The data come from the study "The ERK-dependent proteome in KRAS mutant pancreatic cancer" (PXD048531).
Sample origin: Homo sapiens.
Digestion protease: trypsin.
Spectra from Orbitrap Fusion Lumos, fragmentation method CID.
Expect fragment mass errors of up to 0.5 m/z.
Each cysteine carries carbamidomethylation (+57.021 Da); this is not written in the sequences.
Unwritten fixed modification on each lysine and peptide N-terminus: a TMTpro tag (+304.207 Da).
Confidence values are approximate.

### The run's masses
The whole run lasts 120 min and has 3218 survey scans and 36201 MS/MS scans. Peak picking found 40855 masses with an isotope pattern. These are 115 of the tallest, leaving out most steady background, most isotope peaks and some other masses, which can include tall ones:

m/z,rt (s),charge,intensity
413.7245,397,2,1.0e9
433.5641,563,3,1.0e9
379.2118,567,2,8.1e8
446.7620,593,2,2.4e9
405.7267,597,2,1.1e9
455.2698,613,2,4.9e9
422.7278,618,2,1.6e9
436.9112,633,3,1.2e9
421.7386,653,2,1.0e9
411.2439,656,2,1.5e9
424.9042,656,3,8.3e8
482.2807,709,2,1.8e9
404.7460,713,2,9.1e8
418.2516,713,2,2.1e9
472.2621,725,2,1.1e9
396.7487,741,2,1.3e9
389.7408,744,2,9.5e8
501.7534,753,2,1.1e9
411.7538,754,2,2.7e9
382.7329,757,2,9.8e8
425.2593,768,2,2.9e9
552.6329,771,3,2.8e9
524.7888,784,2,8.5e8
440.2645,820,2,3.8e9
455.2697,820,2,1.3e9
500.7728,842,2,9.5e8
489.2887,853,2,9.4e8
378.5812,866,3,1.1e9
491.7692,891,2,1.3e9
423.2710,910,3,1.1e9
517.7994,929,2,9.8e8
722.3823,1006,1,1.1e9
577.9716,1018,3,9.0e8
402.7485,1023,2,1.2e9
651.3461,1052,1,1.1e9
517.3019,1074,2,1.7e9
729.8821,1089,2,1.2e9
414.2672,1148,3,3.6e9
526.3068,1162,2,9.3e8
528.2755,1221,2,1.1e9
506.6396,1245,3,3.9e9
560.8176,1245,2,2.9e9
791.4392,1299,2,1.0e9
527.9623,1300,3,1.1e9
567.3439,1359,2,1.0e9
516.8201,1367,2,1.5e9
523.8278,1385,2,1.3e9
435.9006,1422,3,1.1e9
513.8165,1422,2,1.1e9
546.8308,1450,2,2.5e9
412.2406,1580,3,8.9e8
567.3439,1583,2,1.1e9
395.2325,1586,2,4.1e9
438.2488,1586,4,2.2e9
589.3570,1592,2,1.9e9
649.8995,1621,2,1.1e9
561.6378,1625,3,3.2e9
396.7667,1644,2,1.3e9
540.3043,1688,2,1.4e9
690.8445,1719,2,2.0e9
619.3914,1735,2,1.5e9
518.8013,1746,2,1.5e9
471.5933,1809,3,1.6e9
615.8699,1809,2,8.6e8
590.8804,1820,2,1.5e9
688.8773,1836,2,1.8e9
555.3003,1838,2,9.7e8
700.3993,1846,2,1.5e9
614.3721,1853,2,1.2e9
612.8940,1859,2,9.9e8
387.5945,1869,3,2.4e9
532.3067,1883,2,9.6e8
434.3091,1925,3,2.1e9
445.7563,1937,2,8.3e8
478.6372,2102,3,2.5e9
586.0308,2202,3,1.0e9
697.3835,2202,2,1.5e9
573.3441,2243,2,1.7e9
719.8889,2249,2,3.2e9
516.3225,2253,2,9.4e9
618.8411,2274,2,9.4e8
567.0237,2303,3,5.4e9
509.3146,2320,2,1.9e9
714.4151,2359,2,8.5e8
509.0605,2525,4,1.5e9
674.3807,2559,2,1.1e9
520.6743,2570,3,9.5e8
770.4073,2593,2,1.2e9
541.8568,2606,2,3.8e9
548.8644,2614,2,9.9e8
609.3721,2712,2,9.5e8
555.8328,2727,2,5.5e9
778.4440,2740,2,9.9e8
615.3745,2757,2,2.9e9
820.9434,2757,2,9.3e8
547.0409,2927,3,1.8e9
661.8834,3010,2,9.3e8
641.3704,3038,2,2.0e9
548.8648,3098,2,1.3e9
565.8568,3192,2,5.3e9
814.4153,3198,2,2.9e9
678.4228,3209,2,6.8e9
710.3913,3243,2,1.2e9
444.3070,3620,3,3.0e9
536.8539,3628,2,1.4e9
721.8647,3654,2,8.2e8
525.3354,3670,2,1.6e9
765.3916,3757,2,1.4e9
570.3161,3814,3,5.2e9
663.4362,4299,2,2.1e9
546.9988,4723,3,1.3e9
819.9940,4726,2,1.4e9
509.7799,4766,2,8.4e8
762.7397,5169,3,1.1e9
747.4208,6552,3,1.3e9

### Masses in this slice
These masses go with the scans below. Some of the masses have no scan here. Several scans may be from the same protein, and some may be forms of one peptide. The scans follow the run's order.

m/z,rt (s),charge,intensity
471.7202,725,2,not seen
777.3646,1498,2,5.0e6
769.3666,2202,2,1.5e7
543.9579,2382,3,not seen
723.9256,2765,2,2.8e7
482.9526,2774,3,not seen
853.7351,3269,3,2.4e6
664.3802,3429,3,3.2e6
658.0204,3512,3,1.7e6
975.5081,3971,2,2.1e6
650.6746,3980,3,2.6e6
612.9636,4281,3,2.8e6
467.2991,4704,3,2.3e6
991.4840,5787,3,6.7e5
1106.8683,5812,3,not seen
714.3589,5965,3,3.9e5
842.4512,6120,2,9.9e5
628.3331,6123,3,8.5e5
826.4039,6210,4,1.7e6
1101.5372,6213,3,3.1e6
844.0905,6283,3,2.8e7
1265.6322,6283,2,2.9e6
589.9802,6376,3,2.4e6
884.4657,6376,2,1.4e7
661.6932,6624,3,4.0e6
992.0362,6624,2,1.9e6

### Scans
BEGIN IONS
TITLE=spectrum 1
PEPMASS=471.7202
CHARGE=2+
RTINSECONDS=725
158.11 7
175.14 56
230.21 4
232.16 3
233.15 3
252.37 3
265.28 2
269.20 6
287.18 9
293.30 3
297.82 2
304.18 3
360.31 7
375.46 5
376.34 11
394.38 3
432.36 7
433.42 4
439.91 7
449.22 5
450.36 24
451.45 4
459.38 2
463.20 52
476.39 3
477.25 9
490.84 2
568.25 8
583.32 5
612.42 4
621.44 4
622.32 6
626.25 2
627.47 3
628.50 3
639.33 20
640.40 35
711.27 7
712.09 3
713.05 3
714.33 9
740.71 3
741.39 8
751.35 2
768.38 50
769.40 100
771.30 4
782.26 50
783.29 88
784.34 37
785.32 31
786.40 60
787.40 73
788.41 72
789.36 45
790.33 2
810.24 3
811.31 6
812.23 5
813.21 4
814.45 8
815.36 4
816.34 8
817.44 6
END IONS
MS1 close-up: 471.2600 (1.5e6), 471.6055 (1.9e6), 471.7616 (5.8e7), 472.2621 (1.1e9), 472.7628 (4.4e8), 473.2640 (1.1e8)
Candidates: no reliable match

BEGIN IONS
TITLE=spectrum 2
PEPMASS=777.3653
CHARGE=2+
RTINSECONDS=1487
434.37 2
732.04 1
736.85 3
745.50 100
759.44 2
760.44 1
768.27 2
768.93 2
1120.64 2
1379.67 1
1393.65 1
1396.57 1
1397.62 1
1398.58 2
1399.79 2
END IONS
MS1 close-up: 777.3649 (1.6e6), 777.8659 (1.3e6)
Candidates: {"EYYTQNM(+15.99)ER": 0.90}
Identified fragments:
1120.64: y8
434.37: b1
1379.67: b8

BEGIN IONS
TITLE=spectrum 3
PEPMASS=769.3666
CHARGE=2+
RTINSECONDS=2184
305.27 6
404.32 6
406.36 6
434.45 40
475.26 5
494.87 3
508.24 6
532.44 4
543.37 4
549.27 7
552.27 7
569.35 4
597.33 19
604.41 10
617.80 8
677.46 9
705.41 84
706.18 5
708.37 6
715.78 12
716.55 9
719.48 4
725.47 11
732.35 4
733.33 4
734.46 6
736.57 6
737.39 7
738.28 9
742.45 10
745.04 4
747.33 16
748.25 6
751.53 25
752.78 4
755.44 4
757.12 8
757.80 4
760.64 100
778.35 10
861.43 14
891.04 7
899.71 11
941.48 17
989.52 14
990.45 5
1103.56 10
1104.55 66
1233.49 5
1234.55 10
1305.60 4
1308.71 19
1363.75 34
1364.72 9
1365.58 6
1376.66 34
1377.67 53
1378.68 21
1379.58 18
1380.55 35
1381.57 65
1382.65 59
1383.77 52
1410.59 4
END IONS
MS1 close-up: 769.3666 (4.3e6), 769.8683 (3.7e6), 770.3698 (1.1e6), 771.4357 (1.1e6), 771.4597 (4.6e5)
Compared with scan 2, the neutral mass is about 16.00 Da lighter. Shared peaks include that scan's b1. Moved by the same mass: scan 2's b8 to 1363.75, y8 to 1104.55.
Candidates: {"EYYTQNMER": 0.99}
Identified fragments:
549.27: y4
677.46: y5
778.35: y6
941.48: y7
1104.55: y8
434.45: b1
597.33: b2
861.43: b4
989.52: b5
1103.56: b6
1234.55: b7
1363.75: b8
742.45: b3-18
406.36: a1
569.35: a2
732.35: a3
760.64: precursor-18(2+)
990.45: b5 iso1
1364.72: b8 iso1

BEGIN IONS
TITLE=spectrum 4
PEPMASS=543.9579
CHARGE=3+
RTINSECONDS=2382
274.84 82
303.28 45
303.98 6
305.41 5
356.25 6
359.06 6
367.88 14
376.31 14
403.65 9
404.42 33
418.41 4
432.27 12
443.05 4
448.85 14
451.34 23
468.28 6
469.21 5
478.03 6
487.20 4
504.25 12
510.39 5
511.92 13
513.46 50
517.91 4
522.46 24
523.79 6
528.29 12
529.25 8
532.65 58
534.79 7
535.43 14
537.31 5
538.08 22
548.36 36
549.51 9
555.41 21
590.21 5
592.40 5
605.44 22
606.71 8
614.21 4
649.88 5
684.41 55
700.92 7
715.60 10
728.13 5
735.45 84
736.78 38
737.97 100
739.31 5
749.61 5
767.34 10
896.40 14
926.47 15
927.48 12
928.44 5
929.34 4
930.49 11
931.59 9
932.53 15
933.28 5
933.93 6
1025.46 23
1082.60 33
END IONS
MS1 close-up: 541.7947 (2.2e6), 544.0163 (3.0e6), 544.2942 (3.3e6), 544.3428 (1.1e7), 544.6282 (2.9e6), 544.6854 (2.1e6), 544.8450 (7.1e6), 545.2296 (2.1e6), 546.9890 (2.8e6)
Candidates: {"SYPDEEGPK": 0.99}
Identified fragments:
451.34: y1
548.36: y2
274.84: y2(2+)
605.44: y3
303.28: y3(2+)
367.88: y4(2+)
432.27: y5(2+)
555.41: b2
767.34: b4
896.40: b5
448.85: b5(2+)
1025.46: b6
513.46: b6(2+)
1082.60: b7
590.21: b8(2+)
537.31: b2-18
504.25: b6-18(2+)
549.51: y2 iso1

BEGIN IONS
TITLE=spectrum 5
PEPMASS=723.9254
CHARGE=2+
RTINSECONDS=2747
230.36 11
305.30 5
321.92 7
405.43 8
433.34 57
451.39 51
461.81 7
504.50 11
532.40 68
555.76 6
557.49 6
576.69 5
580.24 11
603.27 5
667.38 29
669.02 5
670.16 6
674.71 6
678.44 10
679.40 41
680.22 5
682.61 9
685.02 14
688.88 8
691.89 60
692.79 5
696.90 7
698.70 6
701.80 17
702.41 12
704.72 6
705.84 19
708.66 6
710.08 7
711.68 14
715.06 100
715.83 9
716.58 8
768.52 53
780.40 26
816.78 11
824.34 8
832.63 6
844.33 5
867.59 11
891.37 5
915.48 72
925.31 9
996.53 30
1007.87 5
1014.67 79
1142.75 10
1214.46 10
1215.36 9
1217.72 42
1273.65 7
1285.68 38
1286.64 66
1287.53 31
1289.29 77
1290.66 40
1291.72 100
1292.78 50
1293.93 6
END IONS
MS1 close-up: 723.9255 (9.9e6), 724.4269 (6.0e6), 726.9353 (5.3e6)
Candidates: {"QVFTSEK": 0.99}
Identified fragments:
451.39: y1
580.24: y2
667.38: y3
768.52: y4
915.48: y5
1014.67: y6
433.34: b1
532.40: b2
679.40: b3
780.40: b4
867.59: b5
996.53: b6
405.43: a1
504.50: a2
715.06: precursor-18(2+)
680.22: b3 iso1

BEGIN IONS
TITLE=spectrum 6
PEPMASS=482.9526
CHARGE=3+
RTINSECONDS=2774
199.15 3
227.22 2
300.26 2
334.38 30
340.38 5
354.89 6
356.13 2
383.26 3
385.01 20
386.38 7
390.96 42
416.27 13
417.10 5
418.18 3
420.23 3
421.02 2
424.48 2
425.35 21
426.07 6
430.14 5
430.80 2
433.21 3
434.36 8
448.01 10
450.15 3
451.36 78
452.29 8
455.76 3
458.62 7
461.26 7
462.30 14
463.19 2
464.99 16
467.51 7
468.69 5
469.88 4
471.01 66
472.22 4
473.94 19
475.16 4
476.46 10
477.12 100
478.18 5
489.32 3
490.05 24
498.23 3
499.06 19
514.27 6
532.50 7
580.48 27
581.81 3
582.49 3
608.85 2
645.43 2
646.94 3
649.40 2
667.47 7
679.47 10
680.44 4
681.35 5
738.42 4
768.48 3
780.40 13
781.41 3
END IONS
Same neutral mass as scan 5, at another charge and at about the same time. The peaks in common include scan 5's b3, b4, y1, y2, y3 and y4.
Candidates: {"QVFTSEK": 0.98}
Identified fragments:
451.36: y1
580.48: y2
667.47: y3
334.38: y3(2+)
768.48: y4
385.01: y4(2+)
679.47: b3
780.40: b4
390.96: b4(2+)
649.40: y3-18
425.35: b5-18(2+)
490.05: b6-18(2+)
499.06: b6(2+) or y6-18(2+)
477.12: precursor-18(3+)
452.29: y1 iso1
680.44: b3 iso1
781.41: b4 iso1

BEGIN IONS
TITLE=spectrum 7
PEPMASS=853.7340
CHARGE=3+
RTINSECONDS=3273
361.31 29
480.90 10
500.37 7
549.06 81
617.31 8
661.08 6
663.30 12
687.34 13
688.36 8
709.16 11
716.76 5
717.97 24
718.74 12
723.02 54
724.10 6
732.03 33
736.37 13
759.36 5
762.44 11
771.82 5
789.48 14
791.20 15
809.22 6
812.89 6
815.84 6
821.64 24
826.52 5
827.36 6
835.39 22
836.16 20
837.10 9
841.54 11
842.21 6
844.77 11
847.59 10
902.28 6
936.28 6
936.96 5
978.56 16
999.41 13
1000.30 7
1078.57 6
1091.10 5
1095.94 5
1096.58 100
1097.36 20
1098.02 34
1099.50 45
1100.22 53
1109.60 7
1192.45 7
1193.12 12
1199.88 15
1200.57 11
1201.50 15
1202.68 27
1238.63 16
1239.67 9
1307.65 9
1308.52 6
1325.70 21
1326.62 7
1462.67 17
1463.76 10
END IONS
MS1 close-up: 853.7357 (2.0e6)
Candidates: {"GGLMVSEMESHPPSQGPGDGER with an M+1 precursor": 0.90}
Identified fragments:
361.31: y3
687.34: y7
999.41: y10
500.37: y10(2+)
1096.58: y11
549.06: y11(2+)
617.31: y12(2+)
661.08: y13(2+)
791.20: y15(2+)
762.44: b5
978.56: b7
1109.60: b8
1238.63: b9
1325.70: b10
1462.67: b11
732.03: b11(2+)
1192.45: b21(2+)
1078.57: y11-18
1307.65: b10-18
723.02: b11-18(2+)
663.30: b4 or b10(2+)
847.59: precursor-18(3+)
1000.30: y10 iso1
1239.67: b9 iso1
1308.52: b10-18 iso1
1326.62: b10 iso1
1463.76: b11 iso1

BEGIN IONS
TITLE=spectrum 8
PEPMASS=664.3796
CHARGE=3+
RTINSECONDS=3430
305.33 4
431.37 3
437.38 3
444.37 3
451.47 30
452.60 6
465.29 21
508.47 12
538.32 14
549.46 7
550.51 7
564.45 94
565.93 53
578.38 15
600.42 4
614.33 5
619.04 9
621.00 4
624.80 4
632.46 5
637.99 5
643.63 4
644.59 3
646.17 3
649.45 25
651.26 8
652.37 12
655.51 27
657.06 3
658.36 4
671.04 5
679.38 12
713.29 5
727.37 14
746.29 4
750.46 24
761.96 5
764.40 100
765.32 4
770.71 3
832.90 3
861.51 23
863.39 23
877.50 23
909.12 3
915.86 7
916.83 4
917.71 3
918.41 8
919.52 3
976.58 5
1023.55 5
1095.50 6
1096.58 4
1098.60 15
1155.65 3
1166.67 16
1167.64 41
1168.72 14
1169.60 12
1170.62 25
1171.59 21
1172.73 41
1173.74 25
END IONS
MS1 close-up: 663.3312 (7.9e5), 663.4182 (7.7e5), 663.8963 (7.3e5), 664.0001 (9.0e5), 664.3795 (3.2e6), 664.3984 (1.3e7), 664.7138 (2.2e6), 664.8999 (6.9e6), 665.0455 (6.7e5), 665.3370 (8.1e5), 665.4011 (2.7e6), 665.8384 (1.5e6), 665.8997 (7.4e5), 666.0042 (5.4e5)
Candidates: {"ICATHQDPLLSK": 0.99}
Identified fragments:
451.47: y1
538.32: y2
764.40: y4
861.51: y5
431.37: y5(2+)
976.58: y6
578.38: b2
649.45: b3
750.46: b4
444.37: b5(2+)
508.47: b6(2+)
565.93: b7(2+)
614.33: b8(2+)
671.04: b9(2+)
727.37: b10(2+)
452.60: y1 iso1
765.32: y4 iso1

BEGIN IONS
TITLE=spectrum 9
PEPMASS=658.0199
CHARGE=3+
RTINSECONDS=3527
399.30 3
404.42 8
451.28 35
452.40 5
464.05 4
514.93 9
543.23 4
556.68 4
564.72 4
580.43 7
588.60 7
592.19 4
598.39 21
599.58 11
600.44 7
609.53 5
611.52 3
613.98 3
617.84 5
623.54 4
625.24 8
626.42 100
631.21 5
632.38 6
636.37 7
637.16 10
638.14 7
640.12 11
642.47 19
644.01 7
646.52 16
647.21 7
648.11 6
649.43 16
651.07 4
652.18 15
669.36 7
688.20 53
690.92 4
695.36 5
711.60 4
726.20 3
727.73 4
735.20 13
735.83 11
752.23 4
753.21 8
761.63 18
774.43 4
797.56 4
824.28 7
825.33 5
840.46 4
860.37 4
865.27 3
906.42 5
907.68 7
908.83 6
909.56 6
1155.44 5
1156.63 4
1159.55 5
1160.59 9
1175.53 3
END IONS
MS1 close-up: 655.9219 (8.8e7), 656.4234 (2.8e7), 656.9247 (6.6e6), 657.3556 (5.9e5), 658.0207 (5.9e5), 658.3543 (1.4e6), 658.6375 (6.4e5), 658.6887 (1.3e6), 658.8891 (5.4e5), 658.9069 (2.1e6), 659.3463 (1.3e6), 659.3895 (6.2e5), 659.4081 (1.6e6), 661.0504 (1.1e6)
Candidates: {"VPSNASWEQAM(+15.99)K": 0.99}
Identified fragments:
451.28: y1
598.39: y2
669.36: y3
797.56: y4
404.42: b1
1175.53: b8
688.20: b10(2+)
761.63: b11(2+)
514.93: b7-18(2+)
452.40: y1 iso1

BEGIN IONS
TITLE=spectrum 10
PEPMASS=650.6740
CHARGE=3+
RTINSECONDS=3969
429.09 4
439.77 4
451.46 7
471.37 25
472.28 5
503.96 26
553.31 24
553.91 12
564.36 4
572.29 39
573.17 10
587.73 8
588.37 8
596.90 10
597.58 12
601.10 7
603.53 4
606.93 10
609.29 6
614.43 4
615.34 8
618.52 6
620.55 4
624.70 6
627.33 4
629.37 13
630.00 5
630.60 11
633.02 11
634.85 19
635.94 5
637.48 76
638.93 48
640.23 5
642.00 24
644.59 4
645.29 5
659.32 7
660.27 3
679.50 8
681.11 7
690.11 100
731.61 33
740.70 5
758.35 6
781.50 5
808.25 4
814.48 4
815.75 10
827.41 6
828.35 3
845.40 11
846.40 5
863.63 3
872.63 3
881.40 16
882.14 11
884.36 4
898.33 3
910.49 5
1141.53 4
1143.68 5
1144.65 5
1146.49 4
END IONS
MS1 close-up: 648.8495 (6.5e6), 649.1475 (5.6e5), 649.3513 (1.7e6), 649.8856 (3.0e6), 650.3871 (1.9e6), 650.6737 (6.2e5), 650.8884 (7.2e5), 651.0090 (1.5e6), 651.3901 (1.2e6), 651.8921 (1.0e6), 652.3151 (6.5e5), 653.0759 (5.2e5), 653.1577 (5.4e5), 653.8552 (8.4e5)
Candidates: {"EASSQAGAVSVSTPNAGL": 0.90}
Identified fragments:
471.37: y5
572.29: y6
659.32: y7
758.35: y8
845.40: y9
1143.68: y13
679.50: b4
503.96: b8(2+)
553.31: b9(2+)
596.90: b10(2+)
690.11: b12(2+)
881.40: b16(2+)
637.48: b11-18(2+)
731.61: b13-18(2+)
564.36: a3
472.28: y5 iso1
573.17: y6 iso1
660.27: y7 iso1
846.40: y9 iso1
1144.65: y13 iso1

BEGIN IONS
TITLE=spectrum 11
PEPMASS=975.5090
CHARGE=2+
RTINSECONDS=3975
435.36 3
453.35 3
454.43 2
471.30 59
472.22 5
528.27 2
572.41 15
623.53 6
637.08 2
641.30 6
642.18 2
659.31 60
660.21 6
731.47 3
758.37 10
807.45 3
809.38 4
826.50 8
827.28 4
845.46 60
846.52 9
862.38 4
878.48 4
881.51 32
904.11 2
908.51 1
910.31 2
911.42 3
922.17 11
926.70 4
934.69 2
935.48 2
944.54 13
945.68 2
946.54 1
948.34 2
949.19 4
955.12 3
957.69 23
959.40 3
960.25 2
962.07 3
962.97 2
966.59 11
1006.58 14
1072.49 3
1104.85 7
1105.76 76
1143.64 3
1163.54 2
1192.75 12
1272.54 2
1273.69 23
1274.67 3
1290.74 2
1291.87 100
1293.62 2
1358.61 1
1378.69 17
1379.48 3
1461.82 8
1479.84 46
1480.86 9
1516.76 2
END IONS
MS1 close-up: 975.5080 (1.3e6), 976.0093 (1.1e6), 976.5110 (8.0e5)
The same neutral mass as scan 10, at another charge and at about the same time. Shared peaks include that scan's y5, y6, y7, y8, y9 and y13.
Candidates: {"EASSQAGAVSVSTPNAGL": 0.99}
Identified fragments:
471.30: y5
572.41: y6
659.31: y7
758.37: y8
845.46: y9
944.54: y10
1072.49: y12
1143.64: y13
807.45: b5
878.48: b6
1006.58: b8
1105.76: b9
1192.75: b10
1291.87: b11
1378.69: b12
1479.84: b13
453.35: y5-18
641.30: y7-18
926.70: y10-18
1273.69: b11-18
1461.82: b13-18
966.59: precursor-18(2+)
472.22: y5 iso1
642.18: y7-18 iso1
660.21: y7 iso1
846.52: y9 iso1
945.68: y10 iso1
1480.86: b13 iso1

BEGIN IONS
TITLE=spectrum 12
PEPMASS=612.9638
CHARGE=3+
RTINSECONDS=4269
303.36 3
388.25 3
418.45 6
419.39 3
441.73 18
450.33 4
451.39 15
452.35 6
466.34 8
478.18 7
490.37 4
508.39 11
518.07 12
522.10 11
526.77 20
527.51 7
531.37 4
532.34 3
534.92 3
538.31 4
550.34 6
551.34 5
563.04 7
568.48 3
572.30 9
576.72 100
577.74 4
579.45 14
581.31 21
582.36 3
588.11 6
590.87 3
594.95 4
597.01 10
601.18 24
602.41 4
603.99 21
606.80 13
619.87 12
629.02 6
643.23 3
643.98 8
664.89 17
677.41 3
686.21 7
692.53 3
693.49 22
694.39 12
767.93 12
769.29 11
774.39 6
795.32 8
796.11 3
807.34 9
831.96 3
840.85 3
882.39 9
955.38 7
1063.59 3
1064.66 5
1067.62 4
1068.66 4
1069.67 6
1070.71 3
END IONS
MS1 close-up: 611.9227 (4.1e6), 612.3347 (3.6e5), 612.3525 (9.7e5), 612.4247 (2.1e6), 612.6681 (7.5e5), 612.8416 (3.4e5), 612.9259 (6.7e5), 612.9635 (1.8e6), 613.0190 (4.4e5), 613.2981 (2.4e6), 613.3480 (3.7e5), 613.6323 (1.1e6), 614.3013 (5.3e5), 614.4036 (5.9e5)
Candidates: {"N(+0.98)GEYLCTLDYQR": 0.90}
Identified fragments:
466.34: y3
581.31: y4
795.32: y6
955.38: y7
1068.66: y8
534.92: y8(2+)
769.29: b4
882.39: b5
522.10: b6(2+)
572.30: b7(2+)
629.02: b8(2+)
767.93: b10(2+)
831.96: b11(2+)
619.87: b8-18(2+)
582.36: y4 iso1

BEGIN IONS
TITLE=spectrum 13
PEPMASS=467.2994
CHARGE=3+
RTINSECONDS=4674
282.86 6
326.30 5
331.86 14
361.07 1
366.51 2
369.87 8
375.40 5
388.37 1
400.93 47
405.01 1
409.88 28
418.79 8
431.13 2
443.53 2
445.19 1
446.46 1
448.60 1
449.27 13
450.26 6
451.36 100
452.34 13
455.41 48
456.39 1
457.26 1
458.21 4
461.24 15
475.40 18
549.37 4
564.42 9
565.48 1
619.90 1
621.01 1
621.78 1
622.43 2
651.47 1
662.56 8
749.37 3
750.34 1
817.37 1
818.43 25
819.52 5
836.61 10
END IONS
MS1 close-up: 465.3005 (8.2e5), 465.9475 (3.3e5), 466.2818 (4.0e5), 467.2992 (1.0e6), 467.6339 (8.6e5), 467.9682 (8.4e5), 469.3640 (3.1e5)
Candidates: {"MLISSIK": 0.99}
Identified fragments:
451.36: y1
564.42: y2
282.86: y2(2+)
326.30: y3(2+)
369.87: y4(2+)
549.37: b2
662.56: b3
331.86: b3(2+)
749.37: b4
375.40: b4(2+)
836.61: b5
418.79: b5(2+)
475.40: b6(2+)
818.43: b5-18
409.88: b5-18(2+)
452.34: y1 iso1
565.48: y2 iso1
750.34: b4 iso1
819.52: b5-18 iso1

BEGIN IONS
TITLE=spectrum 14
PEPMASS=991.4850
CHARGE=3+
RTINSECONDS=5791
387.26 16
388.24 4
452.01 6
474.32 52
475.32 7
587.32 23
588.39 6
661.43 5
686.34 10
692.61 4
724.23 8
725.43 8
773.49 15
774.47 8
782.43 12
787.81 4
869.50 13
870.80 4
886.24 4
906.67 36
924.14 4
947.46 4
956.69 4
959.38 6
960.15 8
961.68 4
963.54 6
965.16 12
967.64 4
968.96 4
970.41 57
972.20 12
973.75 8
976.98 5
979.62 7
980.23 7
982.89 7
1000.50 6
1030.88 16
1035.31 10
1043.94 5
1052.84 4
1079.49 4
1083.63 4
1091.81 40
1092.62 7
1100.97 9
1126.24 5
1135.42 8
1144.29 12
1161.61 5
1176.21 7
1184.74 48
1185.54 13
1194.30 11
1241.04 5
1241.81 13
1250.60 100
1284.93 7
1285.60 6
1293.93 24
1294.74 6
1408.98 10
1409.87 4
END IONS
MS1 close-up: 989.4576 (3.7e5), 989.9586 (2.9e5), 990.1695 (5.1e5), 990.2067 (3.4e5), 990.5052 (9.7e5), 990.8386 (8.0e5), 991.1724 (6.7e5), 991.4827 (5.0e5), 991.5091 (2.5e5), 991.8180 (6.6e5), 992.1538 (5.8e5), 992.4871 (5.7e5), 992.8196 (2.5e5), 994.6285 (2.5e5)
Candidates: {"M(+15.99)TTQSPLNQSSMNAMGSLSVLSPDR": 0.99}
Identified fragments:
387.26: y3
474.32: y4
587.32: y5
686.34: y6
773.49: y7
973.75: y9
1161.61: y11
947.46: y18(2+)
782.43: b4
869.50: b5
1079.49: b7
906.67: b14(2+)
972.20: b15(2+)
1000.50: b16(2+)
1100.97: b18(2+)
1144.29: b19(2+)
1250.60: b21(2+)
1293.93: b22(2+)
1035.31: b17-18(2+)
1091.81: b18-18(2+)
1184.74: b20-18(2+)
388.24: y3 iso1
475.32: y4 iso1
588.39: y5 iso1
774.47: y7 iso1

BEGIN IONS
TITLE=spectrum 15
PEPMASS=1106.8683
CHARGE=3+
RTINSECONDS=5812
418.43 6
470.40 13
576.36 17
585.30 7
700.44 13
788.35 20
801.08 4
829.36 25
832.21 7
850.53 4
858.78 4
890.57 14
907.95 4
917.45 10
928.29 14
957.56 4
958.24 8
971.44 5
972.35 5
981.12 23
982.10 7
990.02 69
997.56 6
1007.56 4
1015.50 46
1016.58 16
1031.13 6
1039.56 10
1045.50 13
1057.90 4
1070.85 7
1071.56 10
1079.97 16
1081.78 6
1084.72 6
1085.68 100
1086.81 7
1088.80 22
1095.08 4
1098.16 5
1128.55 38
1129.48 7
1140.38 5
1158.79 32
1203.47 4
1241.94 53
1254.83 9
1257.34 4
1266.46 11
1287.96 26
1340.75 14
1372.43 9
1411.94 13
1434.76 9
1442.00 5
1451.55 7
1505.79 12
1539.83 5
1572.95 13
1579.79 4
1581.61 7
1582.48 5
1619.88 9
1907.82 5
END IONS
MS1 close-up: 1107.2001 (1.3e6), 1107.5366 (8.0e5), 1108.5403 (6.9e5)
Candidates: {"LGTPDEQLEM(+15.99)ANCQAVILSVEDDTGHR": 0.99}
Identified fragments:
470.40: y4
585.30: y5
700.44: y6
829.36: y7
928.29: y8
1015.50: y9
1128.55: y10
1241.94: y11
1340.75: y12
1411.94: y13
1539.83: y14
850.53: y15(2+)
1266.46: y22(2+)
1372.43: y24(2+)
1451.55: y26(2+)
418.43: b1
576.36: b3
788.35: b5
917.45: b6
1045.50: b7
1158.79: b8
1287.96: b9
1434.76: b10
1505.79: b11
1619.88: b12
890.57: b13(2+)
1907.82: b14
990.02: b15(2+)
1039.56: b16(2+)
1572.95: b26(2+)
997.56: y9-18
1007.56: y18-18(2+)
1257.34: y22-18(2+)
981.12: b15-18(2+)
1129.48: y10 iso1

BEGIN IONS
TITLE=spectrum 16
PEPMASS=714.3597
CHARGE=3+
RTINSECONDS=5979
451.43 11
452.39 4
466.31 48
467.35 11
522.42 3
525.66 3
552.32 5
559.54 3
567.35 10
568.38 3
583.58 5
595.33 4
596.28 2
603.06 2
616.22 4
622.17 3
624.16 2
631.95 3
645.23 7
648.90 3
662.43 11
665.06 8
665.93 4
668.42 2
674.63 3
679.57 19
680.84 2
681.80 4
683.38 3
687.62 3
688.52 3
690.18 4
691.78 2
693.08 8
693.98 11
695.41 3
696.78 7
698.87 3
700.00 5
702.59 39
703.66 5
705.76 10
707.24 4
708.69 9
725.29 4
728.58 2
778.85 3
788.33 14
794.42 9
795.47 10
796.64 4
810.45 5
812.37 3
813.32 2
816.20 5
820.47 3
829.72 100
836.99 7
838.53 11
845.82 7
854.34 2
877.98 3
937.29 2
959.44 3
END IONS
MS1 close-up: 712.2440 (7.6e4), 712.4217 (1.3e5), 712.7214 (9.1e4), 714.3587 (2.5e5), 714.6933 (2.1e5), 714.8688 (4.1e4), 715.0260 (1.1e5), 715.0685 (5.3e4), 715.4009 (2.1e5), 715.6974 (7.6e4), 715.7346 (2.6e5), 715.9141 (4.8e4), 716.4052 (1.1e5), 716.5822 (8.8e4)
Candidates: {"DFGAVSWDFSGTTPPPR": 0.99}
Identified fragments:
466.31: y4
668.42: y6
812.37: y8
959.44: y9
695.41: b4
794.42: b5
838.53: b13(2+)
795.47: y8-17
829.72: b13-18(2+)
567.35: y5 or b2
788.33: y15(2+) or b12(2+)
467.35: y4 iso1
796.64: y8-17 iso1

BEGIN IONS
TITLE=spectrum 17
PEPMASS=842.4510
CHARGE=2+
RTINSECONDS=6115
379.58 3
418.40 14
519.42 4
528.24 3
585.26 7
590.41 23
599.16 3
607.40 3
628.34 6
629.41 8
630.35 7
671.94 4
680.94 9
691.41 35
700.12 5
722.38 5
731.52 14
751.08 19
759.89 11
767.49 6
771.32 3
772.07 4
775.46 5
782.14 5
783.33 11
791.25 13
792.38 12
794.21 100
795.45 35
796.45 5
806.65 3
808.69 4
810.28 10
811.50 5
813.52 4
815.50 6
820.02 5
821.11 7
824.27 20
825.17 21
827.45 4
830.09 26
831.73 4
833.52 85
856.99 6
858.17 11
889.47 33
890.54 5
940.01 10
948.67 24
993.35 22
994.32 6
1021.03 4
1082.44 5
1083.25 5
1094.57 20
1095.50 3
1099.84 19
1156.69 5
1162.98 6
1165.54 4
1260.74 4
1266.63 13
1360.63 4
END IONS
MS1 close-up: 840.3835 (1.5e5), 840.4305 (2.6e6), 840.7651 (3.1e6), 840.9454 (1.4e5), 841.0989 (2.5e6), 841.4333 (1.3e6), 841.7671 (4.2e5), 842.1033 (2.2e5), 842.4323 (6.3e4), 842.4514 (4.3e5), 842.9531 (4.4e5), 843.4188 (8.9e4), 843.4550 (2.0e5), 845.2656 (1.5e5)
Candidates: {"LTATPTPLGGM(+15.99)TGF": 0.99}
Identified fragments:
528.24: y5
585.26: y6
993.35: y10
1094.57: y11
1165.54: y12
1266.63: y13
418.40: b1
519.42: b2
590.41: b3
691.41: b4
889.47: b6
1099.84: b8
1156.69: b9
1360.63: b11
833.52: precursor-18(2+)
890.54: b6 iso1
994.32: y10 iso1
1095.50: y11 iso1

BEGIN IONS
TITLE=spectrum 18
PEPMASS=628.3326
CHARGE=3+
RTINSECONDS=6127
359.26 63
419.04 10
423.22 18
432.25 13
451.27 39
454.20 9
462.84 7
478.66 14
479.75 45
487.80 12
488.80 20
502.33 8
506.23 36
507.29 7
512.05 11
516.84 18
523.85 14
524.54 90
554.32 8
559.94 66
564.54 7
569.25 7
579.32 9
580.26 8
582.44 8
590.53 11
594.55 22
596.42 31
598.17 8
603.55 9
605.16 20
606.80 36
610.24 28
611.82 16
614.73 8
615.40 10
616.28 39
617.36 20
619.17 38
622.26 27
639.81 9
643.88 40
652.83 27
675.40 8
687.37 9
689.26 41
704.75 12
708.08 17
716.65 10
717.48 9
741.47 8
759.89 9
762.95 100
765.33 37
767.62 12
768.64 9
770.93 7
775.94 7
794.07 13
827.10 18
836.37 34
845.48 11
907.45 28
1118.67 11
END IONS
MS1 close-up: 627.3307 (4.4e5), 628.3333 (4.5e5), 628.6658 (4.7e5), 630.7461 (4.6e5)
Candidates: {"NPFLSLAACVM(+15.99)PSR": 0.99}
Identified fragments:
359.26: y3
506.23: y4
605.16: y5
765.33: y6
836.37: y7
907.45: y8
454.20: y8(2+)
554.32: y10(2+)
524.54: b7(2+)
1118.67: b8
559.94: b8(2+)
639.81: b9(2+)
689.26: b10(2+)
762.95: b11(2+)
675.40: y12-18(2+)
845.48: b5-18
507.29: y4 iso1

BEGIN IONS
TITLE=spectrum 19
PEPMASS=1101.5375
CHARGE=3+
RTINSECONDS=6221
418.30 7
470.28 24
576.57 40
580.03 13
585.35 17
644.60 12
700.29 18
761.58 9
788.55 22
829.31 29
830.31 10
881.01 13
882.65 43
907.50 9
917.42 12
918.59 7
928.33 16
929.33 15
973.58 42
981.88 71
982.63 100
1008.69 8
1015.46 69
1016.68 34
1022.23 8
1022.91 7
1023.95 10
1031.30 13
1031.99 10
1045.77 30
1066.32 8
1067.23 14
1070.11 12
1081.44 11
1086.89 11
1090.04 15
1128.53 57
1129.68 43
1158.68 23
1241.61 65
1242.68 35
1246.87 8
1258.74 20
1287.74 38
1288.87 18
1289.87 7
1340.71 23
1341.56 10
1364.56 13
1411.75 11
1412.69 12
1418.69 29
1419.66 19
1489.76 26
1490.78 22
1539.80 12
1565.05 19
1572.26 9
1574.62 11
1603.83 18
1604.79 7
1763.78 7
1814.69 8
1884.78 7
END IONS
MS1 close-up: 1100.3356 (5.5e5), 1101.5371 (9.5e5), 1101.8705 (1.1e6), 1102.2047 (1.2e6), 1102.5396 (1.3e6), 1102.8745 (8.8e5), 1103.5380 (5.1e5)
Compared with scan 15, this peptide measures about 15.99 Da lighter. The peaks in common include that scan's y7, y8, y9, y10, y11, y12, y13 and y14. Moved by the same mass, divided by the ion's charge: scan 15's b10 to 1418.69, b11 to 1489.76, b12 to 1603.83, b13(2+) to 882.65, b15(2+) to 981.88.
Candidates: {"LGTPDEQLEMANCQAVILSVEDDTGHR": 0.99}
Identified fragments:
470.28: y4
585.35: y5
700.29: y6
829.31: y7
928.33: y8
1015.46: y9
1128.53: y10
1241.61: y11
1340.71: y12
1411.75: y13
1539.80: y14
907.50: y16(2+)
1884.78: y17
1008.69: y18(2+)
1364.56: y24(2+)
418.30: b1
576.57: b3
788.55: b5
917.42: b6
1158.68: b8
580.03: b8(2+)
1287.74: b9
644.60: b9(2+)
1418.69: b10
1489.76: b11
1603.83: b12
1763.78: b13
882.65: b13(2+)
981.88: b15(2+)
1031.99: b16(2+)
1565.05: b26(2+)
761.58: y14-18(2+)
830.31: y7 iso1
918.59: b6 iso1
1242.68: y11 iso1
1288.87: b9 iso1
1341.56: y12 iso1
1412.69: y13 iso1
1419.66: b10 iso1
1490.78: b11 iso1
1604.79: b12 iso1

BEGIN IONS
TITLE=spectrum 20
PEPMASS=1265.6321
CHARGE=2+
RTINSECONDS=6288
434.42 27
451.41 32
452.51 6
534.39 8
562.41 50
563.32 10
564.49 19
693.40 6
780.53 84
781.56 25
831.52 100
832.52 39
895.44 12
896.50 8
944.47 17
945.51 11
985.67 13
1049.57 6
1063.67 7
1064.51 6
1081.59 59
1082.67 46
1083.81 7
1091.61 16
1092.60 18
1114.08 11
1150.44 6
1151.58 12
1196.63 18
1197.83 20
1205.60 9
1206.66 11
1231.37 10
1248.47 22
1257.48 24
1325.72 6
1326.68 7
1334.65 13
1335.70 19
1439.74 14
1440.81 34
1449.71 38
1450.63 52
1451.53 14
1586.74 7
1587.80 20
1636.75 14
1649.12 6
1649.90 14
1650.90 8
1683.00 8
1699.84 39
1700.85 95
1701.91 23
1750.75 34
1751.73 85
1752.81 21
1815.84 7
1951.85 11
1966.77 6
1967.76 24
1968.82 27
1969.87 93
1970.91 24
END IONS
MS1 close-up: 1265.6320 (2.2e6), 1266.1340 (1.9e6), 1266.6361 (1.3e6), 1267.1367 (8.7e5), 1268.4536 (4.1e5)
Candidates: {"EQPGDLFNEDWDSELK": 0.99}
Identified fragments:
451.41: y1
564.49: y2
693.40: y3
780.53: y4
895.44: y5
1081.59: y6
1196.63: y7
1325.72: y8
1439.74: y9
1586.74: y10
1699.84: y11
562.41: b2
831.52: b5
944.47: b6
1091.61: b7
1205.60: b8
1334.65: b9
1449.71: b10
1750.75: b12
1966.77: b14
1683.00: y11-17
1951.85: y14-17
534.39: a2
434.42: b1 or y1-17
1257.48: precursor-17(2+)
452.51: y1 iso1
563.32: b2 iso1
781.56: y4 iso1
832.52: b5 iso1
896.50: y5 iso1
945.51: b6 iso1
1082.67: y6 iso1

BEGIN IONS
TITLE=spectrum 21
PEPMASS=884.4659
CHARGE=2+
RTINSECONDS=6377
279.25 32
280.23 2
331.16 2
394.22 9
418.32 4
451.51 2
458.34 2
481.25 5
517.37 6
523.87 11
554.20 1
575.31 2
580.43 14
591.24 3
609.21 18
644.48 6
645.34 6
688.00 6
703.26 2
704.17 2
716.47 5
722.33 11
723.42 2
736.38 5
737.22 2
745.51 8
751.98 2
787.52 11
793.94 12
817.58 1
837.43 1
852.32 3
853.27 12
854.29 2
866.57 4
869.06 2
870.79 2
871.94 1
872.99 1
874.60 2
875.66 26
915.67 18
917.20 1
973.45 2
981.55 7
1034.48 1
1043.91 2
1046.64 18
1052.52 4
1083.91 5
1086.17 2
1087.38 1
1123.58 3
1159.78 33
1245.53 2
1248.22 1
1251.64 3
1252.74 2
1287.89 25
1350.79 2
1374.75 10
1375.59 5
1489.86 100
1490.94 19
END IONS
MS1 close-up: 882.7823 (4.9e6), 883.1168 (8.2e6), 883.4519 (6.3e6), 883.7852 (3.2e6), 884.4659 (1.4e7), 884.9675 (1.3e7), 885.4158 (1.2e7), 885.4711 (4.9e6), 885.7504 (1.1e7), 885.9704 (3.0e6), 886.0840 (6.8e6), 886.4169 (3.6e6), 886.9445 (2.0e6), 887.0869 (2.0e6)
Candidates: {"LVQAAQMLQSDPY": 0.99}
Identified fragments:
279.25: y2
394.22: y3
481.25: y4
609.21: y5
722.33: y6
853.27: y7
981.55: y8
1052.52: y9
1123.58: y10
1251.64: y11
418.32: b1
517.37: b2
716.47: b4
787.52: b5
915.67: b6
1046.64: b7
1159.78: b8
1287.89: b9
1374.75: b10
1489.86: b11
591.24: y5-18
875.66: precursor-18(2+)
723.42: y6 iso1
854.29: y7 iso1
1252.74: y11 iso1
1375.59: b10 iso1
1490.94: b11 iso1

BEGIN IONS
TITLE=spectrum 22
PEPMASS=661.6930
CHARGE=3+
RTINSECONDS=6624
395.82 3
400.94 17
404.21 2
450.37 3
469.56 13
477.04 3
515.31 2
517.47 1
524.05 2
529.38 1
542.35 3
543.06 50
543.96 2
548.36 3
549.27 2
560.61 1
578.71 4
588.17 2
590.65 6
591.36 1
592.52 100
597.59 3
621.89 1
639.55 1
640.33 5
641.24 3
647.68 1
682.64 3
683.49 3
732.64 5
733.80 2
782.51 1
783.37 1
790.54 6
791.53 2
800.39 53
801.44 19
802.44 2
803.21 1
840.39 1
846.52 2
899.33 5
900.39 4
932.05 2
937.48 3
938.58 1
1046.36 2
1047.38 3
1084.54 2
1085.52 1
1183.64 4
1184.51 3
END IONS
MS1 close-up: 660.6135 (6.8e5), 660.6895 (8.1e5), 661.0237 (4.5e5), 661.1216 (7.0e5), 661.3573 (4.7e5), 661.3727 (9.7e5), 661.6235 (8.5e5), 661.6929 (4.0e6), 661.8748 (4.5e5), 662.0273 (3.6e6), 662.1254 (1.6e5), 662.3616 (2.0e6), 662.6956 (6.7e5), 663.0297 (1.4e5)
Candidates: {"PLFQFFVPDALNDR": 0.99}
Identified fragments:
404.21: y3
800.39: y7
400.94: y7(2+)
899.33: y8
450.37: y8(2+)
515.31: b2
937.48: b5
469.56: b5(2+)
1084.54: b6
543.06: b6(2+)
1183.64: b7
592.52: b7(2+)
801.44: y7 iso1
938.58: b5 iso1
1085.52: b6 iso1
1184.51: b7 iso1

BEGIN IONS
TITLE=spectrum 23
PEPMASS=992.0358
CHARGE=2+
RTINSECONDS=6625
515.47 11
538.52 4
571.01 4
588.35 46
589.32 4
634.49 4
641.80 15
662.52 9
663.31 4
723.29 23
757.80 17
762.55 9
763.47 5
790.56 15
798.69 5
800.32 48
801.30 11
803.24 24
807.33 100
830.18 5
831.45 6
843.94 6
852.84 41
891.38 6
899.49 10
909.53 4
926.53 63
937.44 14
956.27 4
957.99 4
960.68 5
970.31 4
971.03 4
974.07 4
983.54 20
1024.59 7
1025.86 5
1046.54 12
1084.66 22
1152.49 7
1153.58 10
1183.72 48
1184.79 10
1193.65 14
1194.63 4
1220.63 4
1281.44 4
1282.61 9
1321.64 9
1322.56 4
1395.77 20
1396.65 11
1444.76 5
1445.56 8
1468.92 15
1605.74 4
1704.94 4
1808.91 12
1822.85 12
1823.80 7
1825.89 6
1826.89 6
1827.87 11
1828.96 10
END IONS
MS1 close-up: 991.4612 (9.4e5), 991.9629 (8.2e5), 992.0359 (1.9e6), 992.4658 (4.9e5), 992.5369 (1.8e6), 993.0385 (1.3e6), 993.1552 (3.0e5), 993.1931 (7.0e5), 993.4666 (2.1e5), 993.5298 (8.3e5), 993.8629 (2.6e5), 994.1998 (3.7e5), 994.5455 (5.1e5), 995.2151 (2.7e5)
Same neutral mass as scan 22, in a different charge state and at about the same time. Recurring here: scan 22's b2, b5, b6, b7, y7 and y8.
Candidates: {"PLFQFFVPDALNDR": 0.99}
Identified fragments:
588.35: y5
800.32: y7
899.49: y8
1046.54: y9
1193.65: y10
1321.64: y11
1468.92: y12
515.47: b2
662.52: b3
790.56: b4
937.44: b5
1084.66: b6
1183.72: b7
1395.77: b9
1808.91: b13
634.49: a3
762.55: a4
909.53: a5
589.32: y5 iso1
801.30: y7 iso1
1184.79: b7 iso1
1194.63: y10 iso1
1322.56: y11 iso1
1396.65: b9 iso1

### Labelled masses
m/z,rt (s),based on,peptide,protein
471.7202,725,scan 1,unlabelled,-
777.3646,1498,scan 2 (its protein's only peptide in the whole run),EYYTQNM(+15.99)ER,RBM22 (rests on one peptide)
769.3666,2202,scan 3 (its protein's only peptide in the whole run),EYYTQNMER,RBM22 (rests on one peptide)
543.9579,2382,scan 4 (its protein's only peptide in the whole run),SYPDEEGPK,COLGALT1 (rests on one peptide)
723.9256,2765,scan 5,QVFTSEK,GCN1
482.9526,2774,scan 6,QVFTSEK,GCN1
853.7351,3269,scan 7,GGLMVSEMESHPPSQGPGDGER with an M+1 precursor,PRPF40A
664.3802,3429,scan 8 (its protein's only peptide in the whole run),ICATHQDPLLSK,CNST (rests on one peptide)
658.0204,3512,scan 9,VPSNASWEQAM(+15.99)K,PRPF40A (or a close relative)
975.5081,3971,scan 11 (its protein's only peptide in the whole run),EASSQAGAVSVSTPNAGL,AHNAK (rests on one peptide)
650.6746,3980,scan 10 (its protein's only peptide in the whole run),EASSQAGAVSVSTPNAGL,AHNAK (rests on one peptide)
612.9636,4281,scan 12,N(+0.98)GEYLCTLDYQR,ABLIM1
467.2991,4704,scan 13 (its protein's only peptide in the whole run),MLISSIK,IMPA1 (rests on one peptide)
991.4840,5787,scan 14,M(+15.99)TTQSPLNQSSMNAMGSLSVLSPDR,GCN1
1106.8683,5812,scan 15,LGTPDEQLEM(+15.99)ANCQAVILSVEDDTGHR,GCN1
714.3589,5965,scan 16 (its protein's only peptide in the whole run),DFGAVSWDFSGTTPPPR,ASPHD1 (rests on one peptide)
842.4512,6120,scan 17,LTATPTPLGGM(+15.99)TGF,SF3B1
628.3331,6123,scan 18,NPFLSLAACVM(+15.99)PSR,GCN1
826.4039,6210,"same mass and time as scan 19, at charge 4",LGTPDEQLEMANCQAVILSVEDDTGHR,GCN1
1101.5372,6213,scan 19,LGTPDEQLEMANCQAVILSVEDDTGHR,GCN1
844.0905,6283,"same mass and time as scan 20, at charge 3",EQPGDLFNEDWDSELK,COPRS
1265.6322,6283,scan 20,EQPGDLFNEDWDSELK,COPRS
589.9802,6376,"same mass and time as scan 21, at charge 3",LVQAAQMLQSDPY,VCL
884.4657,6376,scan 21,LVQAAQMLQSDPY,VCL
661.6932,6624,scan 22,PLFQFFVPDALNDR,GCN1
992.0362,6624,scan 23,PLFQFFVPDALNDR,GCN1

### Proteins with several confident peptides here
- Scans 5, 6, 14, 15, 18, 19, 22 and 23: 5 peptides of Stalled ribosome sensor GCN1 (GCN1, Q92616). These scans cover residues 523-529, 713-737, 899-912, 1255-1268 and 2124-2150 of its 2671 residues.
- Scans 7 and 9: 2 peptides of Pre-mRNA-processing factor 40 homolog A (PRPF40A, O75400). These scans cover residues 10-31 and 409-420 of its 957 residues. 1 of the peptides could also come from a close relative.